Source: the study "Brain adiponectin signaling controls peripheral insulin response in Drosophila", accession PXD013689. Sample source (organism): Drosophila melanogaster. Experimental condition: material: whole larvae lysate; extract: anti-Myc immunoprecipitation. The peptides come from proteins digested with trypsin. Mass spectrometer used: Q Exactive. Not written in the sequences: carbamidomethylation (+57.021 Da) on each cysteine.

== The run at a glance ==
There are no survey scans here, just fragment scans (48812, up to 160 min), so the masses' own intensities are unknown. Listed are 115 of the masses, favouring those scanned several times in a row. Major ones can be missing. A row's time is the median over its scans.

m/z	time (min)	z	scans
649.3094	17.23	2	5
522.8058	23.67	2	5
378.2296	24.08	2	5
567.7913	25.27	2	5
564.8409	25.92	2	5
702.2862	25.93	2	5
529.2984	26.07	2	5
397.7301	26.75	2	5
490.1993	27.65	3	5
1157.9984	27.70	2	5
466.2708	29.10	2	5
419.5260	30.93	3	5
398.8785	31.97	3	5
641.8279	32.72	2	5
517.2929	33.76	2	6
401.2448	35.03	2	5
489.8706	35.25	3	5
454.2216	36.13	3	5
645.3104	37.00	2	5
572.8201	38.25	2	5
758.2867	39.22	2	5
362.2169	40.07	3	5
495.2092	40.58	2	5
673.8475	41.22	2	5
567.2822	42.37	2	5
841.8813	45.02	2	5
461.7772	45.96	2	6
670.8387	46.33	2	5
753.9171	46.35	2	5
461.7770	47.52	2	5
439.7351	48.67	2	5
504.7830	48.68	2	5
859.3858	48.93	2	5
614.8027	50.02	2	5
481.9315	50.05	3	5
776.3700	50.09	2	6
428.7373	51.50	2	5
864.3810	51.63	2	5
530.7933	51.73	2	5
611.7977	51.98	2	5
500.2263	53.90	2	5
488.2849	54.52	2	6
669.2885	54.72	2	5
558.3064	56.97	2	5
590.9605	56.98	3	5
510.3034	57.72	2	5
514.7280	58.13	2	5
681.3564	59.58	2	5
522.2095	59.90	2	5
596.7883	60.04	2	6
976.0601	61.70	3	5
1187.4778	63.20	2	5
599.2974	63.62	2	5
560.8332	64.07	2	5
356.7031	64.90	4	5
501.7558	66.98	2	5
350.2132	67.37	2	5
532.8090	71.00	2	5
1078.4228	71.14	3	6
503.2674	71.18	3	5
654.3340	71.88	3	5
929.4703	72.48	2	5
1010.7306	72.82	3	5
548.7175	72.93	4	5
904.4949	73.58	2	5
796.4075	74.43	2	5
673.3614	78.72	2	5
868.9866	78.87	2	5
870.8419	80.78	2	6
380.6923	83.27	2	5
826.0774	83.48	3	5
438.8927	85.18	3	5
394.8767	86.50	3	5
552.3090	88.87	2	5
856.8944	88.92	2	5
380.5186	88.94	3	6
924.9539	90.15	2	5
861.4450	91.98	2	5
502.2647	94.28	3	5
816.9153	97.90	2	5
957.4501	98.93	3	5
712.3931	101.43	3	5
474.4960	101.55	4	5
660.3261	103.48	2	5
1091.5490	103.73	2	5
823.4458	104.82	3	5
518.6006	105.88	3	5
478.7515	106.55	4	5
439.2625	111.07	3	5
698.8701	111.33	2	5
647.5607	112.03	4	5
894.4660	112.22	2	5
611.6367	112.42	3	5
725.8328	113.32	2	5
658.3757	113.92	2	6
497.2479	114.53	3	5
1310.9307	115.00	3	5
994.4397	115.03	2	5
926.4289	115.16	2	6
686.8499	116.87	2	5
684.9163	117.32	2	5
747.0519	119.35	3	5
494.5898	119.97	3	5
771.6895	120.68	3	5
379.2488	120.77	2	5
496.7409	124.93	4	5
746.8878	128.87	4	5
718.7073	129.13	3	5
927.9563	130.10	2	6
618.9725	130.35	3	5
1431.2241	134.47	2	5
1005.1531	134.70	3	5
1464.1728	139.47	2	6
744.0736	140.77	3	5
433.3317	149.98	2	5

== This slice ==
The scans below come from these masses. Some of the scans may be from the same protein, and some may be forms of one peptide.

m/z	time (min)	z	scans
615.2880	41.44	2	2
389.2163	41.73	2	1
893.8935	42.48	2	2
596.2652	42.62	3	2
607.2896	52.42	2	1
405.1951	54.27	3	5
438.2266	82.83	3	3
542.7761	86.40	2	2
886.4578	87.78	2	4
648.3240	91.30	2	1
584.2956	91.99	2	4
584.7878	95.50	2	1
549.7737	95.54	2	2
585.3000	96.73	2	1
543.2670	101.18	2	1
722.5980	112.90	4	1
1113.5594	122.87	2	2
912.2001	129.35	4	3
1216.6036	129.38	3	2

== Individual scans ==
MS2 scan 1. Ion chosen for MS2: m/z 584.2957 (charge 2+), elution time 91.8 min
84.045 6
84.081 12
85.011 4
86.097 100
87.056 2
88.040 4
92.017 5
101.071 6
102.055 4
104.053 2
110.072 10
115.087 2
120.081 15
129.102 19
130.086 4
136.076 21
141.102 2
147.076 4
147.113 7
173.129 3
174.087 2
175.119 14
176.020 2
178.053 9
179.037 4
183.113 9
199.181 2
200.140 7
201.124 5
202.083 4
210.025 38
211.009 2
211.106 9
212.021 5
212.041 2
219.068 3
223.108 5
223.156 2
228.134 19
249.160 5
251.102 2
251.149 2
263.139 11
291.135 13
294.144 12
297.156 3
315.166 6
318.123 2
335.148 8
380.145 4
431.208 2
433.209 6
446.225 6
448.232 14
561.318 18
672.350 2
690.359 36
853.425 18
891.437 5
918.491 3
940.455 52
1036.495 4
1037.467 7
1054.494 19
Top hit: INSYEILCR (0.99)
Ions assigned:
- 84.045: imm(E-H2O)
- 86.097: imm(L/I)
- 87.056: imm(N)
- 102.055: imm(E)
- 136.076: imm(Y)
- 174.087: int NS-CO
- 175.119: y1+
- 200.140: a2+
- 202.083: int NS
- 211.106: b2-NH3+
- 223.108: int SY-CO
- 228.134: b2+
- 251.102: int SY
- 297.156: b3-H2O+
- 315.166: b3+
- 318.123: y2-NH3+
- 335.148: y2+
- 380.145: int SYE
- 431.208: y3-NH3+
- 448.232: y3+
- 561.318: y4+
- 672.350: y5-H2O+
- 690.359: y5+
- 853.425: y6+
- 940.455: y7+
- 1036.495: y8-H2O+
- 1037.467: y8-NH3+
- 1054.494: y8+

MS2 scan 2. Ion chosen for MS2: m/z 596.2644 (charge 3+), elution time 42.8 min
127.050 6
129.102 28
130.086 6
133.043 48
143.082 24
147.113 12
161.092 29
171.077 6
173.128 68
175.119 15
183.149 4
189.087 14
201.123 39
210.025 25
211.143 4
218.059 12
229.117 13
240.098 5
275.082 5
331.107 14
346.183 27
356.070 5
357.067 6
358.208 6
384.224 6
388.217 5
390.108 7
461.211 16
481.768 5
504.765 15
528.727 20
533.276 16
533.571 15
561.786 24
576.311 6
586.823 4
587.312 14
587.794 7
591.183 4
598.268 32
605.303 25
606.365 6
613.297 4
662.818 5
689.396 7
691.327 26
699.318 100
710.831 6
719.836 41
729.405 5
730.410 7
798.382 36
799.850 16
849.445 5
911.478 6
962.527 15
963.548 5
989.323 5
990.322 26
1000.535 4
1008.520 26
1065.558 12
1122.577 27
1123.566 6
Top hit: STCGGDSGGPLVTHDGNR (0.99)
Ions assigned:
- 133.043: imm(C(cam))
- 161.092: a2+
- 171.077: b2-H2O+
- 173.128: int VT-CO
- 175.119: y1+
- 183.149: int PL-CO
- 189.087: b2+
- 201.123: int VT
- 211.143: int PL
- 218.059: int CG
- 275.082: int CGG
- 331.107: b3-H2O+
- 346.183: y3+
- 390.108: int CGGD
- 461.211: y4+
- 504.765: y9++
- 533.276: y10++
- 533.571: y16+++
- 561.786: y11++
- 598.268: y5+
- 605.303: y12++
- 662.818: y13++
- 691.327: y14++
- 699.318: y6+
- 710.831: y15-H2O++
- 719.836: y15++
- 798.382: y7+
- 799.850: y16++
- 911.478: y8+
- 1008.520: y9+
- 1065.558: y10+
- 1122.577: y11+

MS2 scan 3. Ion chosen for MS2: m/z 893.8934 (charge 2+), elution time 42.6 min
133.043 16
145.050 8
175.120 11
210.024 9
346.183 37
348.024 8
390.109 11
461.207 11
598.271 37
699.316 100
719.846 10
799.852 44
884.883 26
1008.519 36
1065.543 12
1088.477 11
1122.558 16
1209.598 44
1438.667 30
The same neutral mass as scan 2, in a different charge state and at about the same time. Shared peaks include scan 2's y4+, y5+, y6+, y9+, y10+, y11+, y15++ and y16++.
Top hit: STCGGDSGGPLVTHDGNR (0.99)
Ions assigned:
- 133.043: imm(C(cam))
- 175.120: y1+
- 346.183: y3+
- 390.109: int CGGD
- 461.207: y4+
- 598.271: y5+
- 699.316: y6+
- 719.846: y15++
- 799.852: y16++
- 884.883: prec-H2O++
- 1008.519: y9+
- 1065.543: y10+
- 1088.477: b12+
- 1122.558: y11+
- 1209.598: y12+
- 1438.667: y15+

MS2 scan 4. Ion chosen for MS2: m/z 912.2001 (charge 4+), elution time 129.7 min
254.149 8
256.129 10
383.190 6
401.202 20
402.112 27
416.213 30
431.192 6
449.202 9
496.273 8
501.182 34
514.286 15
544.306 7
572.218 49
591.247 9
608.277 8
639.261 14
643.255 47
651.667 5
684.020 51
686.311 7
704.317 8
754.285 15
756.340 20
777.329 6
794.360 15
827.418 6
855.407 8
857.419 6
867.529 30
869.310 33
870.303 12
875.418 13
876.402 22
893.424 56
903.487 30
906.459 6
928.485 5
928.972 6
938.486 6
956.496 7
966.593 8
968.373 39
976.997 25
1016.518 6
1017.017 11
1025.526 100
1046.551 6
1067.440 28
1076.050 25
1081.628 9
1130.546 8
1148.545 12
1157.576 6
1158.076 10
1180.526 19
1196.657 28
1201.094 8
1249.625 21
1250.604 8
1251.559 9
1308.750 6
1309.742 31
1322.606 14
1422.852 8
Top hit: QQHDVWVPASPSYTPPGAVIAGHDSDRTPIYAGR (0.90)
Ions assigned:
- 256.129: int PAS
- 449.202: int PSYT
- 591.247: b5-NH3+
- 608.277: b5+
- 651.667: y19+++
- 684.020: y20+++
- 777.329: b6-NH3+
- 794.360: b6+
- 875.418: b7-H2O+
- 876.402: b7-NH3+
- 893.424: b7+
- 976.997: y19++
- 1016.518: y20-H2O++
- 1017.017: y20-NH3++
- 1025.526: y20++
- 1076.050: y21++
- 1130.546: y32+++
- 1148.545: b10+
- 1157.576: y22++
- 1158.076: y22++ isotope
- 1201.094: y23++
- 1249.625: y24++
- 1250.604: y11+

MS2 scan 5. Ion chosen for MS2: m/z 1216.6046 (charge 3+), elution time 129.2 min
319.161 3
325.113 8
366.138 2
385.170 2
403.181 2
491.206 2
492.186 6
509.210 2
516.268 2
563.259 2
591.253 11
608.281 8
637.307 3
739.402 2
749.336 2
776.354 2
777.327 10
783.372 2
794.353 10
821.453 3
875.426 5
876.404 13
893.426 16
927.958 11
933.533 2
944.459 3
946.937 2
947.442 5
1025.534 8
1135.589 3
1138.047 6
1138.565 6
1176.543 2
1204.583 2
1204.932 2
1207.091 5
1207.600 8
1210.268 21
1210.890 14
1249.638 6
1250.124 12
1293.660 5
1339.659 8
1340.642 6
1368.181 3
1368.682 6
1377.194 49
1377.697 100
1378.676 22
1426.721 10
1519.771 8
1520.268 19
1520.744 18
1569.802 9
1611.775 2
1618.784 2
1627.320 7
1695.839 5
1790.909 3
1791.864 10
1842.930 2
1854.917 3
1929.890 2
Top hit: QQHDVWVPASPSYTPPGAVIAGHDSDRTPIYAGR isolated at M+2 (0.60)
Ions assigned:
- 491.206: b4-H2O+
- 492.186: b4-NH3+
- 509.210: b4+
- 516.268: y9-NH3++
- 591.253: b5-NH3+
- 608.281: b5+
- 776.354: b6-H2O+
- 777.327: b6-NH3+
- 794.353: b6+
- 875.426: b7-H2O+
- 876.404: b7-NH3+
- 893.426: b7+
- 933.533: y8+
- 1025.534: y20++
- 1135.589: y10+
- 1210.268: prec-NH3+++
- 1249.638: y24++
- 1368.181: y27-H2O++
- 1368.682: y27-NH3++
- 1377.194: y27++
- 1377.697: y27++ isotope
- 1426.721: y28++
- 1519.771: y29++
- 1520.268: y29++ isotope
- 1611.775: y15-NH3+

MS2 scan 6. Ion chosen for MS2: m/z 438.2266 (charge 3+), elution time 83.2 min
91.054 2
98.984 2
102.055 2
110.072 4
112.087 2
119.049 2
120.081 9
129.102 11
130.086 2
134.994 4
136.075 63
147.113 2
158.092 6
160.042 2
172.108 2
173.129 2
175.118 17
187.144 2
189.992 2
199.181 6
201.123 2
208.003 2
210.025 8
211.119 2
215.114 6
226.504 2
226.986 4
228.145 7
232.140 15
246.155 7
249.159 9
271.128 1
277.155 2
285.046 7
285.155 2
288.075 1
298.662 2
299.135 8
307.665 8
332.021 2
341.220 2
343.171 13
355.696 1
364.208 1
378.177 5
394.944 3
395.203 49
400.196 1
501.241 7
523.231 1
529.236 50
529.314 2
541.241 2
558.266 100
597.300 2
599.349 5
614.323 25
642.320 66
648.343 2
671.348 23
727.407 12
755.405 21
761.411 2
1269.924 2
Top hit: ARN(+0.98)GELLYYGR (0.99)
Ions assigned:
- 102.055: imm(E)
- 112.087: imm(R-NH3)
- 136.075: imm(Y)
- 158.092: y1-NH3+
- 175.118: y1+
- 211.119: b2-NH3+
- 215.114: y2-NH3+
- 228.145: b2+
- 232.140: y2+
- 249.159: int LY-CO
- 277.155: int LY
- 343.171: b3+
- 378.177: y3-NH3+
- 395.203: y3+
- 400.196: b4+
- 501.241: a5+
- 529.236: b5+
- 541.241: y4-NH3+
- 558.266: y4+
- 614.323: a6+
- 642.320: b6+
- 671.348: y5+
- 727.407: a7+
- 755.405: b7+

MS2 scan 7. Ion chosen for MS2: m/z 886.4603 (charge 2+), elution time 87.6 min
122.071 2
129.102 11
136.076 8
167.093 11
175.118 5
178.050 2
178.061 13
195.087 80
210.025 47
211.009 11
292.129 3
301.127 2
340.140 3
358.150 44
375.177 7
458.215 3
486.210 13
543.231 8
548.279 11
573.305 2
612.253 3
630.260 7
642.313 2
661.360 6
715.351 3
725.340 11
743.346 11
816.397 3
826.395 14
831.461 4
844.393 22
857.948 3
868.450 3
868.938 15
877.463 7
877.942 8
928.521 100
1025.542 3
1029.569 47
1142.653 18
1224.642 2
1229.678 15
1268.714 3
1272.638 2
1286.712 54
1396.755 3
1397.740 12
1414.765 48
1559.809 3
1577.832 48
Top hit: GHYQGSLTPGLISASQR (0.99)
Ions assigned:
- 136.076: imm(Y)
- 167.093: a2+
- 175.118: y1+
- 195.087: b2+
- 292.129: int YQ
- 301.127: int HY
- 340.140: b3-H2O+
- 358.150: b3+
- 458.215: a4+
- 486.210: b4+
- 543.231: b5+
- 548.279: y5+
- 612.253: b6-H2O+
- 630.260: b6+
- 661.360: y6+
- 715.351: a7+
- 725.340: b7-H2O+
- 743.346: b7+
- 816.397: a8+
- 831.461: y8+
- 844.393: b8+
- 857.948: y16++
- 877.942: prec-NH3++
- 928.521: y9+
- 1029.569: y10+
- 1142.653: y11+
- 1224.642: b12+
- 1229.678: y12+
- 1286.712: y13+
- 1396.755: y14-H2O+
- 1397.740: y14-NH3+
- 1414.765: y14+
- 1559.809: y15-H2O+
- 1577.832: y15+

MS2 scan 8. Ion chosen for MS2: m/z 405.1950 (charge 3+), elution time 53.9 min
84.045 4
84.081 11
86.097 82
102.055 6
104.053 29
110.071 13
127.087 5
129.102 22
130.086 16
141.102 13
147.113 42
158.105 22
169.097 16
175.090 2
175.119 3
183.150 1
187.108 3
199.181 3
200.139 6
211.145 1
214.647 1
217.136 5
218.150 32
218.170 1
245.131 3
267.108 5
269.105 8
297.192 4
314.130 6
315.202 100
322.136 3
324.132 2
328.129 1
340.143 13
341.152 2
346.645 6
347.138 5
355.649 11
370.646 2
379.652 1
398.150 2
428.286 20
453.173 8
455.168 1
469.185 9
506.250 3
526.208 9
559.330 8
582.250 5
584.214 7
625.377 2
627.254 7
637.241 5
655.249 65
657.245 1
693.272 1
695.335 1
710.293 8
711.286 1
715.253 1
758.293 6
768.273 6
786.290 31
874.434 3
Top hit: AMHEGEMLPAK (0.99)
Ions assigned:
- 84.045: imm(E-H2O)
- 84.081: imm(K-NH3)
- 86.097: imm(L/I)
- 102.055: imm(E)
- 104.053: imm(M)
- 110.071: imm(H)
- 129.102: y1-H2O+
- 130.086: y1-NH3+
- 141.102: int PA-CO
- 147.113: y1+
- 158.105: y3++
- 169.097: int PA
- 175.090: a2+
- 183.150: int LP-CO
- 200.139: y2-H2O+
- 211.145: int LP
- 214.647: y4++
- 217.136: int ML-CO
- 218.150: y2+
- 245.131: int ML
- 267.108: int HE
- 269.105: int MH
- 297.192: y3-H2O+
- 315.202: y3+
- 322.136: b3-H2O+
- 324.132: int HEG
- 328.129: b6++
- 340.143: b3+
- 398.150: int MHE
- 428.286: y4+
- 453.173: int HEGE
- 455.168: int MHEG
- 469.185: b4+
- 506.250: y9++
- 526.208: b5+
- 559.330: y5+
- 627.254: a6+
- 637.241: b6-H2O+
- 655.249: b6+
- 758.293: a7+
- 768.273: b7-H2O+
- 786.290: b7+
- 874.434: y8+

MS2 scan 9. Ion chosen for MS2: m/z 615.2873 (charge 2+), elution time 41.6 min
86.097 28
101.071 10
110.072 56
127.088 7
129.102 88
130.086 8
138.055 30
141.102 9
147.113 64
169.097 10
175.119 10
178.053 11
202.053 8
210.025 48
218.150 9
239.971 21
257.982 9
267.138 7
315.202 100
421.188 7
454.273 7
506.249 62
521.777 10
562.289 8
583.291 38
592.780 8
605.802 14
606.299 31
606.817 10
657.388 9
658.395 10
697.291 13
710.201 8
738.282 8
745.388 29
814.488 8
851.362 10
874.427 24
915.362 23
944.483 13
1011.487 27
Against scan 8, this peptide measures about 16.00 Da heavier. Shared peaks include scan 8's y1+, y2+, y3+, y8+ and y9++.
Top hit: AM(+15.99)HEGEMLPAK (0.99)
Ions assigned:
- 86.097: imm(L/I)
- 110.072: imm(H)
- 129.102: y1-H2O+
- 130.086: y1-NH3+
- 141.102: int PA-CO
- 147.113: y1+
- 169.097: int PA
- 218.150: y2+
- 315.202: y3+
- 506.249: y9++
- 738.282: b7-CH4SO+
- 745.388: y7+
- 874.427: y8+
- 915.362: b8+
- 1011.487: y9+

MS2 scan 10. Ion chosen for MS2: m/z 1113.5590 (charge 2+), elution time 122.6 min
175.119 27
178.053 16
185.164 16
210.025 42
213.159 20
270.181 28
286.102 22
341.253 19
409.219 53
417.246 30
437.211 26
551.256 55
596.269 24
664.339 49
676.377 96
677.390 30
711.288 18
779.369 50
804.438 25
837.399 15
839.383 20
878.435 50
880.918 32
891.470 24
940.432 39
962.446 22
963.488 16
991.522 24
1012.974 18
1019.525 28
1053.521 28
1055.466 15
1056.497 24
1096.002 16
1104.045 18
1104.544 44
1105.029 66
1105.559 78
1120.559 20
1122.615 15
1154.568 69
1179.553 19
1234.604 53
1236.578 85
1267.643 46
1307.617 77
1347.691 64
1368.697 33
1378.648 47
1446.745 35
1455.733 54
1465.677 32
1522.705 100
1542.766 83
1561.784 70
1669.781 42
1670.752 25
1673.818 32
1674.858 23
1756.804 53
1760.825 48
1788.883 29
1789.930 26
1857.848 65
Top hit: LVGVTSFGSAAGCQSGAPAVFSR (0.90)
Ions assigned:
- 175.119: y1+
- 185.164: a2+
- 213.159: b2+
- 270.181: b3+
- 409.219: y3+
- 676.377: y6+
- 804.438: y8+
- 891.470: y9+
- 1019.525: y10+
- 1104.544: prec-H2O++
- 1105.029: prec-NH3++
- 1179.553: y11+
- 1236.578: y12+
- 1307.617: y13+
- 1378.648: y14+
- 1465.677: y15+
- 1522.705: y16+
- 1669.781: y17+
- 1756.804: y18+
- 1857.848: y19+

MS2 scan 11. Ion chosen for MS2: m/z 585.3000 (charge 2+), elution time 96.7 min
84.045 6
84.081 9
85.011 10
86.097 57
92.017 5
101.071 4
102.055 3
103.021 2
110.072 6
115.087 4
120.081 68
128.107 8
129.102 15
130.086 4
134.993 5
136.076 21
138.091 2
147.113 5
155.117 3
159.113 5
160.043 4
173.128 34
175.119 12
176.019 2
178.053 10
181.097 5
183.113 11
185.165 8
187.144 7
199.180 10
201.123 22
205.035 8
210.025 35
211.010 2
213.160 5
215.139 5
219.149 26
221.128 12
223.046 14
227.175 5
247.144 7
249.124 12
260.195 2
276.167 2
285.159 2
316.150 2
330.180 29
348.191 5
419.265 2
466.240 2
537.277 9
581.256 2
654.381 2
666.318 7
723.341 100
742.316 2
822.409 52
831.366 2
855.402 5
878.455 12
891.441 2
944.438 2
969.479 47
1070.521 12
Top hit: VTFVGENFTR (0.99)
Ions assigned:
- 84.045: imm(E-H2O)
- 102.055: imm(E)
- 120.081: imm(F)
- 173.128: a2+
- 175.119: y1+
- 183.113: b2-H2O+
- 201.123: b2+
- 219.149: int FV-CO
- 221.128: int TF-CO
- 247.144: int FV
- 249.124: int TF
- 276.167: y2+
- 330.180: b3-H2O+
- 348.191: b3+
- 537.277: y4+
- 666.318: y5+
- 723.341: y6+
- 822.409: y7+
- 969.479: y8+
- 1070.521: y9+

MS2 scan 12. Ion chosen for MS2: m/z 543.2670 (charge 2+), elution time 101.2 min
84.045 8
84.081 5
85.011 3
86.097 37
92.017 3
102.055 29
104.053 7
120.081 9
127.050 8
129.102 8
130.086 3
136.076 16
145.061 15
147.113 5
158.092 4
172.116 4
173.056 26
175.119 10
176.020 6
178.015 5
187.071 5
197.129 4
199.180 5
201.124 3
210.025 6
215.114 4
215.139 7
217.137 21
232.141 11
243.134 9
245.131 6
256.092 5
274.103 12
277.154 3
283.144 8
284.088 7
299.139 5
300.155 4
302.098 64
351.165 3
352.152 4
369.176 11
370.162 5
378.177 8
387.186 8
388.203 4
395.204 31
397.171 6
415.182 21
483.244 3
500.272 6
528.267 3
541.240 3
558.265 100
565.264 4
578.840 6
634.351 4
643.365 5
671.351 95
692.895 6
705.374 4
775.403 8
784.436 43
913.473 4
Against scan 6, this peptide measures about 227.14 Da lighter. Shared peaks include that scan's y1+, y2+, y3+, y4+ and y5+. Moved by the same mass: that scan's b4+ to 173.056 (b2+ here), b5+ to 302.098 (b3+ here), b6+ to 415.182 (b4+ here), b7+ to 528.267 (b5+ here).
Top hit: N(+0.98)GELLYYGR (0.99)
Ions assigned:
- 84.045: imm(E-H2O)
- 86.097: imm(L/I)
- 102.055: imm(E)
- 136.076: imm(Y)
- 145.061: a2+
- 158.092: y1-NH3+
- 173.056: b2+
- 175.119: y1+
- 187.071: int GE
- 215.114: y2-NH3+
- 215.139: int EL-CO
- 232.141: y2+
- 243.134: int EL
- 274.103: a3+
- 277.154: int LY
- 284.088: b3-H2O+
- 300.155: int GEL
- 302.098: b3+
- 378.177: y3-NH3+
- 387.186: a4+
- 395.204: y3+
- 397.171: b4-H2O+
- 415.182: b4+
- 500.272: a5+
- 528.267: b5+
- 541.240: y4-NH3+
- 558.265: y4+
- 671.351: y5+
- 784.436: y6+
- 913.473: y7+

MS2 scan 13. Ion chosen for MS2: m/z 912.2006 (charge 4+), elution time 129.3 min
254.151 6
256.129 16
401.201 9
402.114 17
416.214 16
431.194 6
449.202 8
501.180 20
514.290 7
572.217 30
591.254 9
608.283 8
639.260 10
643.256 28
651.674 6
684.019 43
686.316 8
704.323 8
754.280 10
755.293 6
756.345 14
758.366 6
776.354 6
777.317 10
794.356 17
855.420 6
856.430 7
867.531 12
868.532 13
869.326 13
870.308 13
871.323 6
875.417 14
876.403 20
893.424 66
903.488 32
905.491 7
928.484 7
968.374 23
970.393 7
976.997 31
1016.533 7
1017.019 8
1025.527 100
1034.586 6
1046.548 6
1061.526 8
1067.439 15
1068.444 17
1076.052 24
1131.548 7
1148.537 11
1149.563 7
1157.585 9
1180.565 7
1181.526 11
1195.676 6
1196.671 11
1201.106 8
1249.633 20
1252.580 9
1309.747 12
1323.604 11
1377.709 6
The same precursor as scan 4 and at about the same time. Shared peaks include that scan's y19++, y19+++, y20++, y20+++, y21++, y22++, y23++ and y24++.
Top hit: QQHDVWVPASPSYTPPGAVIAGHDSDRTPIYAGR (0.90)
Ions assigned:
- 256.129: int PAS
- 449.202: int PSYT
- 591.254: b5-NH3+
- 608.283: b5+
- 651.674: y19+++
- 684.019: y20+++
- 758.366: y14++
- 776.354: b6-H2O+
- 777.317: b6-NH3+
- 794.356: b6+
- 875.417: b7-H2O+
- 876.403: b7-NH3+
- 893.424: b7+
- 928.484: y18++
- 976.997: y19++
- 1016.533: y20-H2O++
- 1017.019: y20-NH3++
- 1025.527: y20++
- 1046.548: y30+++
- 1061.526: b9+
- 1076.052: y21++
- 1148.537: b10+
- 1157.585: y22++
- 1201.106: y23++
- 1249.633: y24++

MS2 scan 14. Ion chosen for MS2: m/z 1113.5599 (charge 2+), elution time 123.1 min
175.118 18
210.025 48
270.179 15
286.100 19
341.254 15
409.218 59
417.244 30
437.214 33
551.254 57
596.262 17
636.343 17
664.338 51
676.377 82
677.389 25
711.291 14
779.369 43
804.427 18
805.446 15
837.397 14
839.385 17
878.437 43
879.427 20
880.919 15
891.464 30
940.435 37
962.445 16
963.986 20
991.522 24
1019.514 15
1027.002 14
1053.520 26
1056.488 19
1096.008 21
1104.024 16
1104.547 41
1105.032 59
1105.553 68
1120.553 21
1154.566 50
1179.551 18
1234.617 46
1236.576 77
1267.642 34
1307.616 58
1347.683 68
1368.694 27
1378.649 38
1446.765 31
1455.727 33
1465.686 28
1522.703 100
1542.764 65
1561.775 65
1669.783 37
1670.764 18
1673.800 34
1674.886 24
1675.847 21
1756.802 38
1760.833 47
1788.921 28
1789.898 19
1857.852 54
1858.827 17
The same precursor as scan 10 and at about the same time. The peaks in common include scan 10's y12+, y13+, y14+, y15+, y16+, y17+, y18+ and y19+.
Top hit: LVGVTSFGSAAGCQSGAPAVFSR (0.90)
Ions assigned:
- 175.118: y1+
- 270.179: b3+
- 409.218: y3+
- 676.377: y6+
- 804.427: y8+
- 891.464: y9+
- 1019.514: y10+
- 1104.547: prec-H2O++
- 1105.032: prec-NH3++
- 1179.551: y11+
- 1236.576: y12+
- 1307.616: y13+
- 1378.649: y14+
- 1465.686: y15+
- 1522.703: y16+
- 1669.783: y17+
- 1756.802: y18+
- 1857.852: y19+

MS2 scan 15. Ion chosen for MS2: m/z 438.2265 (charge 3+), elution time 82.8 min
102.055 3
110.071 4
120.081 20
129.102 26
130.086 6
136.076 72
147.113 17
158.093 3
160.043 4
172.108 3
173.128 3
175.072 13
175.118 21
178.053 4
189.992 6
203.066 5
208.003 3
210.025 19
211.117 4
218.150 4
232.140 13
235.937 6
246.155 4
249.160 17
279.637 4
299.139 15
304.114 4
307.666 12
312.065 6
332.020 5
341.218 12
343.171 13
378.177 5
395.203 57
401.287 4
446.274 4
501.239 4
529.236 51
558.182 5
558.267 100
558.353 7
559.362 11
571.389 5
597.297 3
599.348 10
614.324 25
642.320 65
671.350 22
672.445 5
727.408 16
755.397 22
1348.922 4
Same precursor as scan 6 and at about the same time. Recurring here: that scan's b5+, b6+, b7+, y1+, y2+, y3+, y4+ and y5+.
Top hit: ARN(+0.98)GELLYYGR (0.98)
Ions assigned:
- 102.055: imm(E)
- 136.076: imm(Y)
- 158.093: y1-NH3+
- 175.118: y1+
- 211.117: b2-NH3+
- 232.140: y2+
- 279.637: y4++
- 343.171: b3+
- 378.177: y3-NH3+
- 395.203: y3+
- 501.239: a5+
- 529.236: b5+
- 558.267: y4+
- 614.324: a6+
- 642.320: b6+
- 671.350: y5+
- 727.408: a7+
- 755.397: b7+

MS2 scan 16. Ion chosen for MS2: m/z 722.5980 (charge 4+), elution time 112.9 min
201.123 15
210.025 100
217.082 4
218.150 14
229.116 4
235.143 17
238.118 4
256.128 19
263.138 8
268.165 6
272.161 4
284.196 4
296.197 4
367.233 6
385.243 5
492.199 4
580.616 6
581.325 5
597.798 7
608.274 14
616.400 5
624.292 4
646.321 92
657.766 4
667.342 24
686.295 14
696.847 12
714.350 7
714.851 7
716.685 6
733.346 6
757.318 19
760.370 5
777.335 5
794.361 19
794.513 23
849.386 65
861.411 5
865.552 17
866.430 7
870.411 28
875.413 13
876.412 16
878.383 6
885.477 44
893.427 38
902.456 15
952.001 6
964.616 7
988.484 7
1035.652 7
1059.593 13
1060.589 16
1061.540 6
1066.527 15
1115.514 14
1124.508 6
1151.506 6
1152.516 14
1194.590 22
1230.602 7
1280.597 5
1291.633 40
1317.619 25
Relative to scan 4, this peptide measures about 758.41 Da lighter. The peaks in common include scan 4's b5+, b6+ and b7+. Shifted by that mass, divided by the ion's charge: that scan's y11+ to 492.199 (y4+ here), y19++ to 597.798 (y12++ here), y20++ to 646.321 (y13++ here), y21++ to 696.847 (y14++ here).
Top hit: QQHDVWVPASPSYTPPGAVIAGHDSDR (0.90)
Ions assigned:
- 238.118: int PAS-H2O
- 256.128: int PAS
- 268.165: int VPA
- 284.196: int AVI
- 492.199: y4+
- 580.616: y17+++
- 597.798: y12++
- 608.274: b5+
- 646.321: y13++
- 686.295: y6+
- 696.847: y14++
- 757.318: y7+
- 777.335: b6-NH3+
- 794.361: b6+
- 861.411: y17-H2O++
- 870.411: y8+
- 875.413: b7-H2O+
- 876.412: b7-NH3+
- 893.427: b7+
- 1194.590: y12+
- 1291.633: y13+

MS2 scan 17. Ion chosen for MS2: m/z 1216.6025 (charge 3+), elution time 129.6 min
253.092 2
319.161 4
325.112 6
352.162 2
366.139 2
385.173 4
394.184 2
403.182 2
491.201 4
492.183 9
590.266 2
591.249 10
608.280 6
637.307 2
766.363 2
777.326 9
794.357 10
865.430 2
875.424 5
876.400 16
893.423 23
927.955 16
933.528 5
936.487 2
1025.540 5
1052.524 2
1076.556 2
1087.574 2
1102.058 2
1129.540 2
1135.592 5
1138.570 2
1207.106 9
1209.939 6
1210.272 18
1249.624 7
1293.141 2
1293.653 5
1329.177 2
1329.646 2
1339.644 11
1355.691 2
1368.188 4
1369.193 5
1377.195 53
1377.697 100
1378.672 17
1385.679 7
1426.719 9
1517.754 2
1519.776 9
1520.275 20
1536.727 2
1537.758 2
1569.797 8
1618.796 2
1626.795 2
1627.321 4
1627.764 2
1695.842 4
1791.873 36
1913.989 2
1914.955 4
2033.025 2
Top hit: QQHDVWVPASPSYTPPGAVIAGHDSDRTPIYAGR isolated at M+2 (0.90)
Ions assigned:
- 253.092: int HD
- 352.162: int HDV
- 394.184: b3+
- 491.201: b4-H2O+
- 492.183: b4-NH3+
- 590.266: b5-H2O+
- 591.249: b5-NH3+
- 608.280: b5+
- 766.363: a6+
- 777.326: b6-NH3+
- 794.357: b6+
- 865.430: a7+
- 875.424: b7-H2O+
- 876.400: b7-NH3+
- 893.423: b7+
- 933.528: y8+
- 1025.540: y20++
- 1135.592: y10+
- 1209.939: prec-H2O+++
- 1210.272: prec-NH3+++
- 1249.624: y24++
- 1293.141: y25++
- 1293.653: y25++ isotope
- 1368.188: y27-H2O++
- 1377.195: y27++
- 1377.697: y27++ isotope
- 1426.719: y28++
- 1519.776: y29++
- 1520.275: y29++ isotope
- 1626.795: y31++
- 2033.025: y20-NH3+

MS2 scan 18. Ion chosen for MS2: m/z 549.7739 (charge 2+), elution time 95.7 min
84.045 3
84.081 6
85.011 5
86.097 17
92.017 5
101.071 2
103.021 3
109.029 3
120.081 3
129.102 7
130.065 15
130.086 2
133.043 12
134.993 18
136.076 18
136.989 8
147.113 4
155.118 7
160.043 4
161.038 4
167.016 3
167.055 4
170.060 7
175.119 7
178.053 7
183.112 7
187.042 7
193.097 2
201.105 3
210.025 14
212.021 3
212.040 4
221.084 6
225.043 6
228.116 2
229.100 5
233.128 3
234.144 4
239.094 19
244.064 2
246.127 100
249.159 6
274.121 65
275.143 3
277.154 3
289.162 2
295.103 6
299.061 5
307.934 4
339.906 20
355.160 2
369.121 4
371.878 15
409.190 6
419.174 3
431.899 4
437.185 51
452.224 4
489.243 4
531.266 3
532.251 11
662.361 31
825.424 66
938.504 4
Top hit: CLYIPYGGR (0.99)
Ions assigned:
- 86.097: imm(L/I)
- 133.043: a1+
- 136.076: imm(Y)
- 175.119: y1+
- 246.127: a2+
- 249.159: int LY-CO
- 274.121: b2+
- 275.143: y5++
- 277.154: int LY
- 289.162: y3+
- 409.190: a3+
- 419.174: b3-H2O+
- 437.185: b3+
- 452.224: y4+
- 662.361: y6+
- 825.424: y7+
- 938.504: y8+

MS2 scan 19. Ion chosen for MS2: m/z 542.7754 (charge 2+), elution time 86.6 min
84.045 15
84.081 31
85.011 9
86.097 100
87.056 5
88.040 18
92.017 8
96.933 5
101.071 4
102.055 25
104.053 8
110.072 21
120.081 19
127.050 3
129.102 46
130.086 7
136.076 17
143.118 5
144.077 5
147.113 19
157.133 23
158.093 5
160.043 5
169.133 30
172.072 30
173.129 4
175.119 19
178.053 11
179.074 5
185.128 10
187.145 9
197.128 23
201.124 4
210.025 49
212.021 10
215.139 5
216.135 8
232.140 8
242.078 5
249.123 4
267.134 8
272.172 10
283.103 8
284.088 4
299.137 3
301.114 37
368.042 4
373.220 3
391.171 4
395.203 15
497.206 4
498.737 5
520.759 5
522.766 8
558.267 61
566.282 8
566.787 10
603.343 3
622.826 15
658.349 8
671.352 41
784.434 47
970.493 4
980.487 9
Against scan 12, this peptide measures about 0.98 Da lighter. Shared peaks include that scan's y1+, y2+, y3+, y4+, y5+ and y6+. Shifted by that mass: that scan's b2+ to 172.072, b3+ to 301.114.
Top hit: NGELLYYGR (0.99)
Ions assigned:
- 84.045: imm(E-H2O)
- 86.097: imm(L/I)
- 87.056: a1+
- 102.055: imm(E)
- 136.076: imm(Y)
- 144.077: a2+
- 158.093: y1-NH3+
- 172.072: b2+
- 175.119: y1+
- 232.140: y2+
- 283.103: b3-H2O+
- 284.088: b3-NH3+
- 301.114: b3+
- 395.203: y3+
- 558.267: y4+
- 671.352: y5+
- 784.434: y6+
- 970.493: y8+

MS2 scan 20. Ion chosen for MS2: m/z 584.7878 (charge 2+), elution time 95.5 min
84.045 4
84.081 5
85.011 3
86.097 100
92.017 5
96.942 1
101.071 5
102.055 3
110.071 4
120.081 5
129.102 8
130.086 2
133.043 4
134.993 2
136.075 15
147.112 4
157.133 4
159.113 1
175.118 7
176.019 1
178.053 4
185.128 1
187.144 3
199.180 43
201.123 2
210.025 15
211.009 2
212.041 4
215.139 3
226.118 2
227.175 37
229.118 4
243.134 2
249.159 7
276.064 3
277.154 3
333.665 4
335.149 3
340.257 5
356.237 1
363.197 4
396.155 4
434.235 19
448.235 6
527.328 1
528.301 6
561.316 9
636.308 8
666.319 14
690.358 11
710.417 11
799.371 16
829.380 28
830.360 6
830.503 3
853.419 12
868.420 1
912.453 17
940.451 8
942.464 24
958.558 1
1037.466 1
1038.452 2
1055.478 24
Relative to scan 1, this peptide measures about 0.98 Da heavier. Recurring here: scan 1's y1+, y2+, y3+, y4+, y5+, y6+ and y7+. Shifted by that mass: that scan's b2+ to 229.118, y8+ to 1055.478.
Top hit: IN(+0.98)SYEILCR (0.99)
Ions assigned:
- 84.045: imm(E-H2O)
- 86.097: imm(L/I)
- 102.055: imm(E)
- 133.043: imm(C(cam))
- 136.075: imm(Y)
- 175.118: y1+
- 201.123: a2+
- 229.118: b2+
- 335.149: y2+
- 448.235: y3+
- 561.316: y4+
- 690.358: y5+
- 853.419: y6+
- 940.451: y7+
- 1037.466: y8-H2O+
- 1038.452: y8-NH3+
- 1055.478: y8+

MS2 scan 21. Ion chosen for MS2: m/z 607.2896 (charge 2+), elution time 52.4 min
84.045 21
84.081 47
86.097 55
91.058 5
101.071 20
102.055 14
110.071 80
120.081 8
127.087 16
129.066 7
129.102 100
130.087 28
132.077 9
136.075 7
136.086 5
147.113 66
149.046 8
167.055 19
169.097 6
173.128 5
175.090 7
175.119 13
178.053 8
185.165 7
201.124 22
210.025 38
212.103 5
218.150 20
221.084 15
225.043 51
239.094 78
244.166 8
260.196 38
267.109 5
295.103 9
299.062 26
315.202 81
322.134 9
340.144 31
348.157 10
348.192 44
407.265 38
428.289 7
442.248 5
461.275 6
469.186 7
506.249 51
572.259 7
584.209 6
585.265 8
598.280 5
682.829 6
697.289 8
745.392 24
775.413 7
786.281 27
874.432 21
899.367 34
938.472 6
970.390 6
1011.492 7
The same neutral mass as scan 8, in a different charge state. The peaks in common include scan 8's b3+, b4+, y1+, y2+, y3+, y4+, y8+ and y9++.
Top hit: AMHEGEMLPAK (0.99)
Ions assigned:
- 84.045: imm(E-H2O)
- 84.081: imm(K-NH3)
- 86.097: imm(L/I)
- 102.055: imm(E)
- 110.071: imm(H)
- 129.102: y1-H2O+
- 130.087: y1-NH3+
- 147.113: y1+
- 169.097: int PA
- 175.090: a2+
- 201.124: y2-NH3+
- 218.150: y2+
- 267.109: int HE
- 315.202: y3+
- 322.134: b3-H2O+
- 340.144: b3+
- 428.289: y4+
- 469.186: b4+
- 506.249: y9++
- 598.280: prec-H2O++
- 745.392: y7+
- 874.432: y8+
- 899.367: b8+
- 1011.492: y9+

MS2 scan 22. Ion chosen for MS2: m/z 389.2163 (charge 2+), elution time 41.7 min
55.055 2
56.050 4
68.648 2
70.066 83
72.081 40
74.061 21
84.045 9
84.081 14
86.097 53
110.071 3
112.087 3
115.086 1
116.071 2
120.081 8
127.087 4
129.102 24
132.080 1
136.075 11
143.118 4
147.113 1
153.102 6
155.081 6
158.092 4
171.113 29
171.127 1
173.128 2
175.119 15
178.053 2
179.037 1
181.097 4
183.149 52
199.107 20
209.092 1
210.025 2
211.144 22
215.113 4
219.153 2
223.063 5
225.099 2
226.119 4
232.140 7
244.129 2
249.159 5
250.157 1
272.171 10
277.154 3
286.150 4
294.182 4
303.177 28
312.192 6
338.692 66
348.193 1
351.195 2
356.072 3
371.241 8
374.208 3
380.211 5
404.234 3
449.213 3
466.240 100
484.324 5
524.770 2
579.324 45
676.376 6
Top hit: TPIYAGR (0.99)
Ions assigned:
- 70.066: imm(P)
- 74.061: a1+
- 86.097: imm(L/I)
- 112.087: imm(R-NH3)
- 136.075: imm(Y)
- 158.092: y1-NH3+
- 171.113: a2+
- 175.119: y1+
- 181.097: b2-H2O+
- 183.149: int PI-CO
- 199.107: b2+
- 211.144: int PI
- 215.113: y2-NH3+
- 232.140: y2+
- 249.159: int IY-CO
- 277.154: int IY
- 286.150: y3-NH3+
- 294.182: b3-H2O+
- 303.177: y3+
- 312.192: b3+
- 338.692: y6++
- 348.193: int IYA
- 374.208: int PIY
- 380.211: prec-H2O++
- 449.213: y4-NH3+
- 466.240: y4+
- 579.324: y5+
- 676.376: y6+

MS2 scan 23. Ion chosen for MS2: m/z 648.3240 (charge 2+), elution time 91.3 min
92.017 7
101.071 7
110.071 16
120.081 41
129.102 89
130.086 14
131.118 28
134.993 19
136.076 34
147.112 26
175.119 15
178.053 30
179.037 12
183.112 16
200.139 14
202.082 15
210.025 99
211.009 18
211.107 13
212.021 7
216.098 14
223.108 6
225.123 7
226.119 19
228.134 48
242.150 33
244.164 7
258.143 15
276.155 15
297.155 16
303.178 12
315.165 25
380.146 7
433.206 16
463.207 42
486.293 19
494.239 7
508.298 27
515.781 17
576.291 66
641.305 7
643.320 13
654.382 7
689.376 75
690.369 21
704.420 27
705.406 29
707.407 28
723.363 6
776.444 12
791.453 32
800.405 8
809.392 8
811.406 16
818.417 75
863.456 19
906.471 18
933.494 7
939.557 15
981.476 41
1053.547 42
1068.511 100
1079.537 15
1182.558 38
Compared with scan 1, the neutral mass is about 128.06 Da heavier. The peaks in common include that scan's b2+ and b3+. Moved by the same mass: scan 1's y1+ to 303.178 (y2+ here), y2+ to 463.207 (y3+ here), y3+ to 576.291 (y4+ here), y4+ to 689.376 (y5+ here), y5+ to 818.417 (y6+ here).
Top hit: INSYEILCRQ (0.99)
Ions assigned:
- 101.071: imm(Q)
- 136.076: imm(Y)
- 200.139: a2+
- 211.107: b2-NH3+
- 228.134: b2+
- 297.155: b3-H2O+
- 303.178: y2+
- 315.165: b3+
- 380.146: int SYE
- 463.207: y3+
- 576.291: y4+
- 689.376: y5+
- 800.405: y6-H2O+
- 818.417: y6+
- 981.476: y7+
- 1068.511: y8+
- 1182.558: y9+

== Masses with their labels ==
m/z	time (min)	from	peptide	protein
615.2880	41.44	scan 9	AM(+15.99)HEGEMLPAK	RE21371p (Q8SZ28)
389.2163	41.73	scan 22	TPIYAGR	RE21371p (Q8SZ28)
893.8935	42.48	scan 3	STCGGDSGGPLVTHDGNR	Jon99Cii
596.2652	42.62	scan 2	STCGGDSGGPLVTHDGNR	Jon99Cii
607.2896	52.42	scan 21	AMHEGEMLPAK	RE21371p (Q8SZ28)
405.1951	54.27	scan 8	AMHEGEMLPAK	RE21371p (Q8SZ28)
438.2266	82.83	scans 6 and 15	ARN(+0.98)GELLYYGR	RE21371p (Q8SZ28)
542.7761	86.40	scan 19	NGELLYYGR	RE21371p (Q8SZ28)
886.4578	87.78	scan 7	GHYQGSLTPGLISASQR	RE21371p (Q8SZ28)
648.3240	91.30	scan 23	INSYEILCRQ	RE21371p (Q8SZ28)
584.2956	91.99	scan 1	INSYEILCR	RE21371p (Q8SZ28)
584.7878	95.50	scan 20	IN(+0.98)SYEILCR	RE21371p (Q8SZ28)
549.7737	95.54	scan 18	CLYIPYGGR	RE21371p (Q8SZ28)
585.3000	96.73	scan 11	VTFVGENFTR	Ip259
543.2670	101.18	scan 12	N(+0.98)GELLYYGR	RE21371p (Q8SZ28)
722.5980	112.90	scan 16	QQHDVWVPASPSYTPPGAVIAGHDSDR	RE21371p (Q8SZ28)
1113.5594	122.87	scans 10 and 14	LVGVTSFGSAAGCQSGAPAVFSR	Jon99Cii
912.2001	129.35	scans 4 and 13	QQHDVWVPASPSYTPPGAVIAGHDSDRTPIYAGR	RE21371p (Q8SZ28)
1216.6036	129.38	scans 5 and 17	QQHDVWVPASPSYTPPGAVIAGHDSDRTPIYAGR isolated at M+2	RE21371p (Q8SZ28)

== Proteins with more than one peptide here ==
- Scans 1, 4, 6, 7, 8, 9, 12, 13, 15, 16, 17, 18, 19, 20, 21, 22 and 23: 10 peptides of RE21371p (CG3884, Q8SZ28). These scans cover residues 144-188, 237-273 and 277-286 of its 286 residues. Scan 5 may belong here too.
- Scans 2, 3, 10 and 14: 2 peptides of Serine protease 1 (Jon99Cii, C0HKF7). These scans cover residues 209-249 of its 265 residues.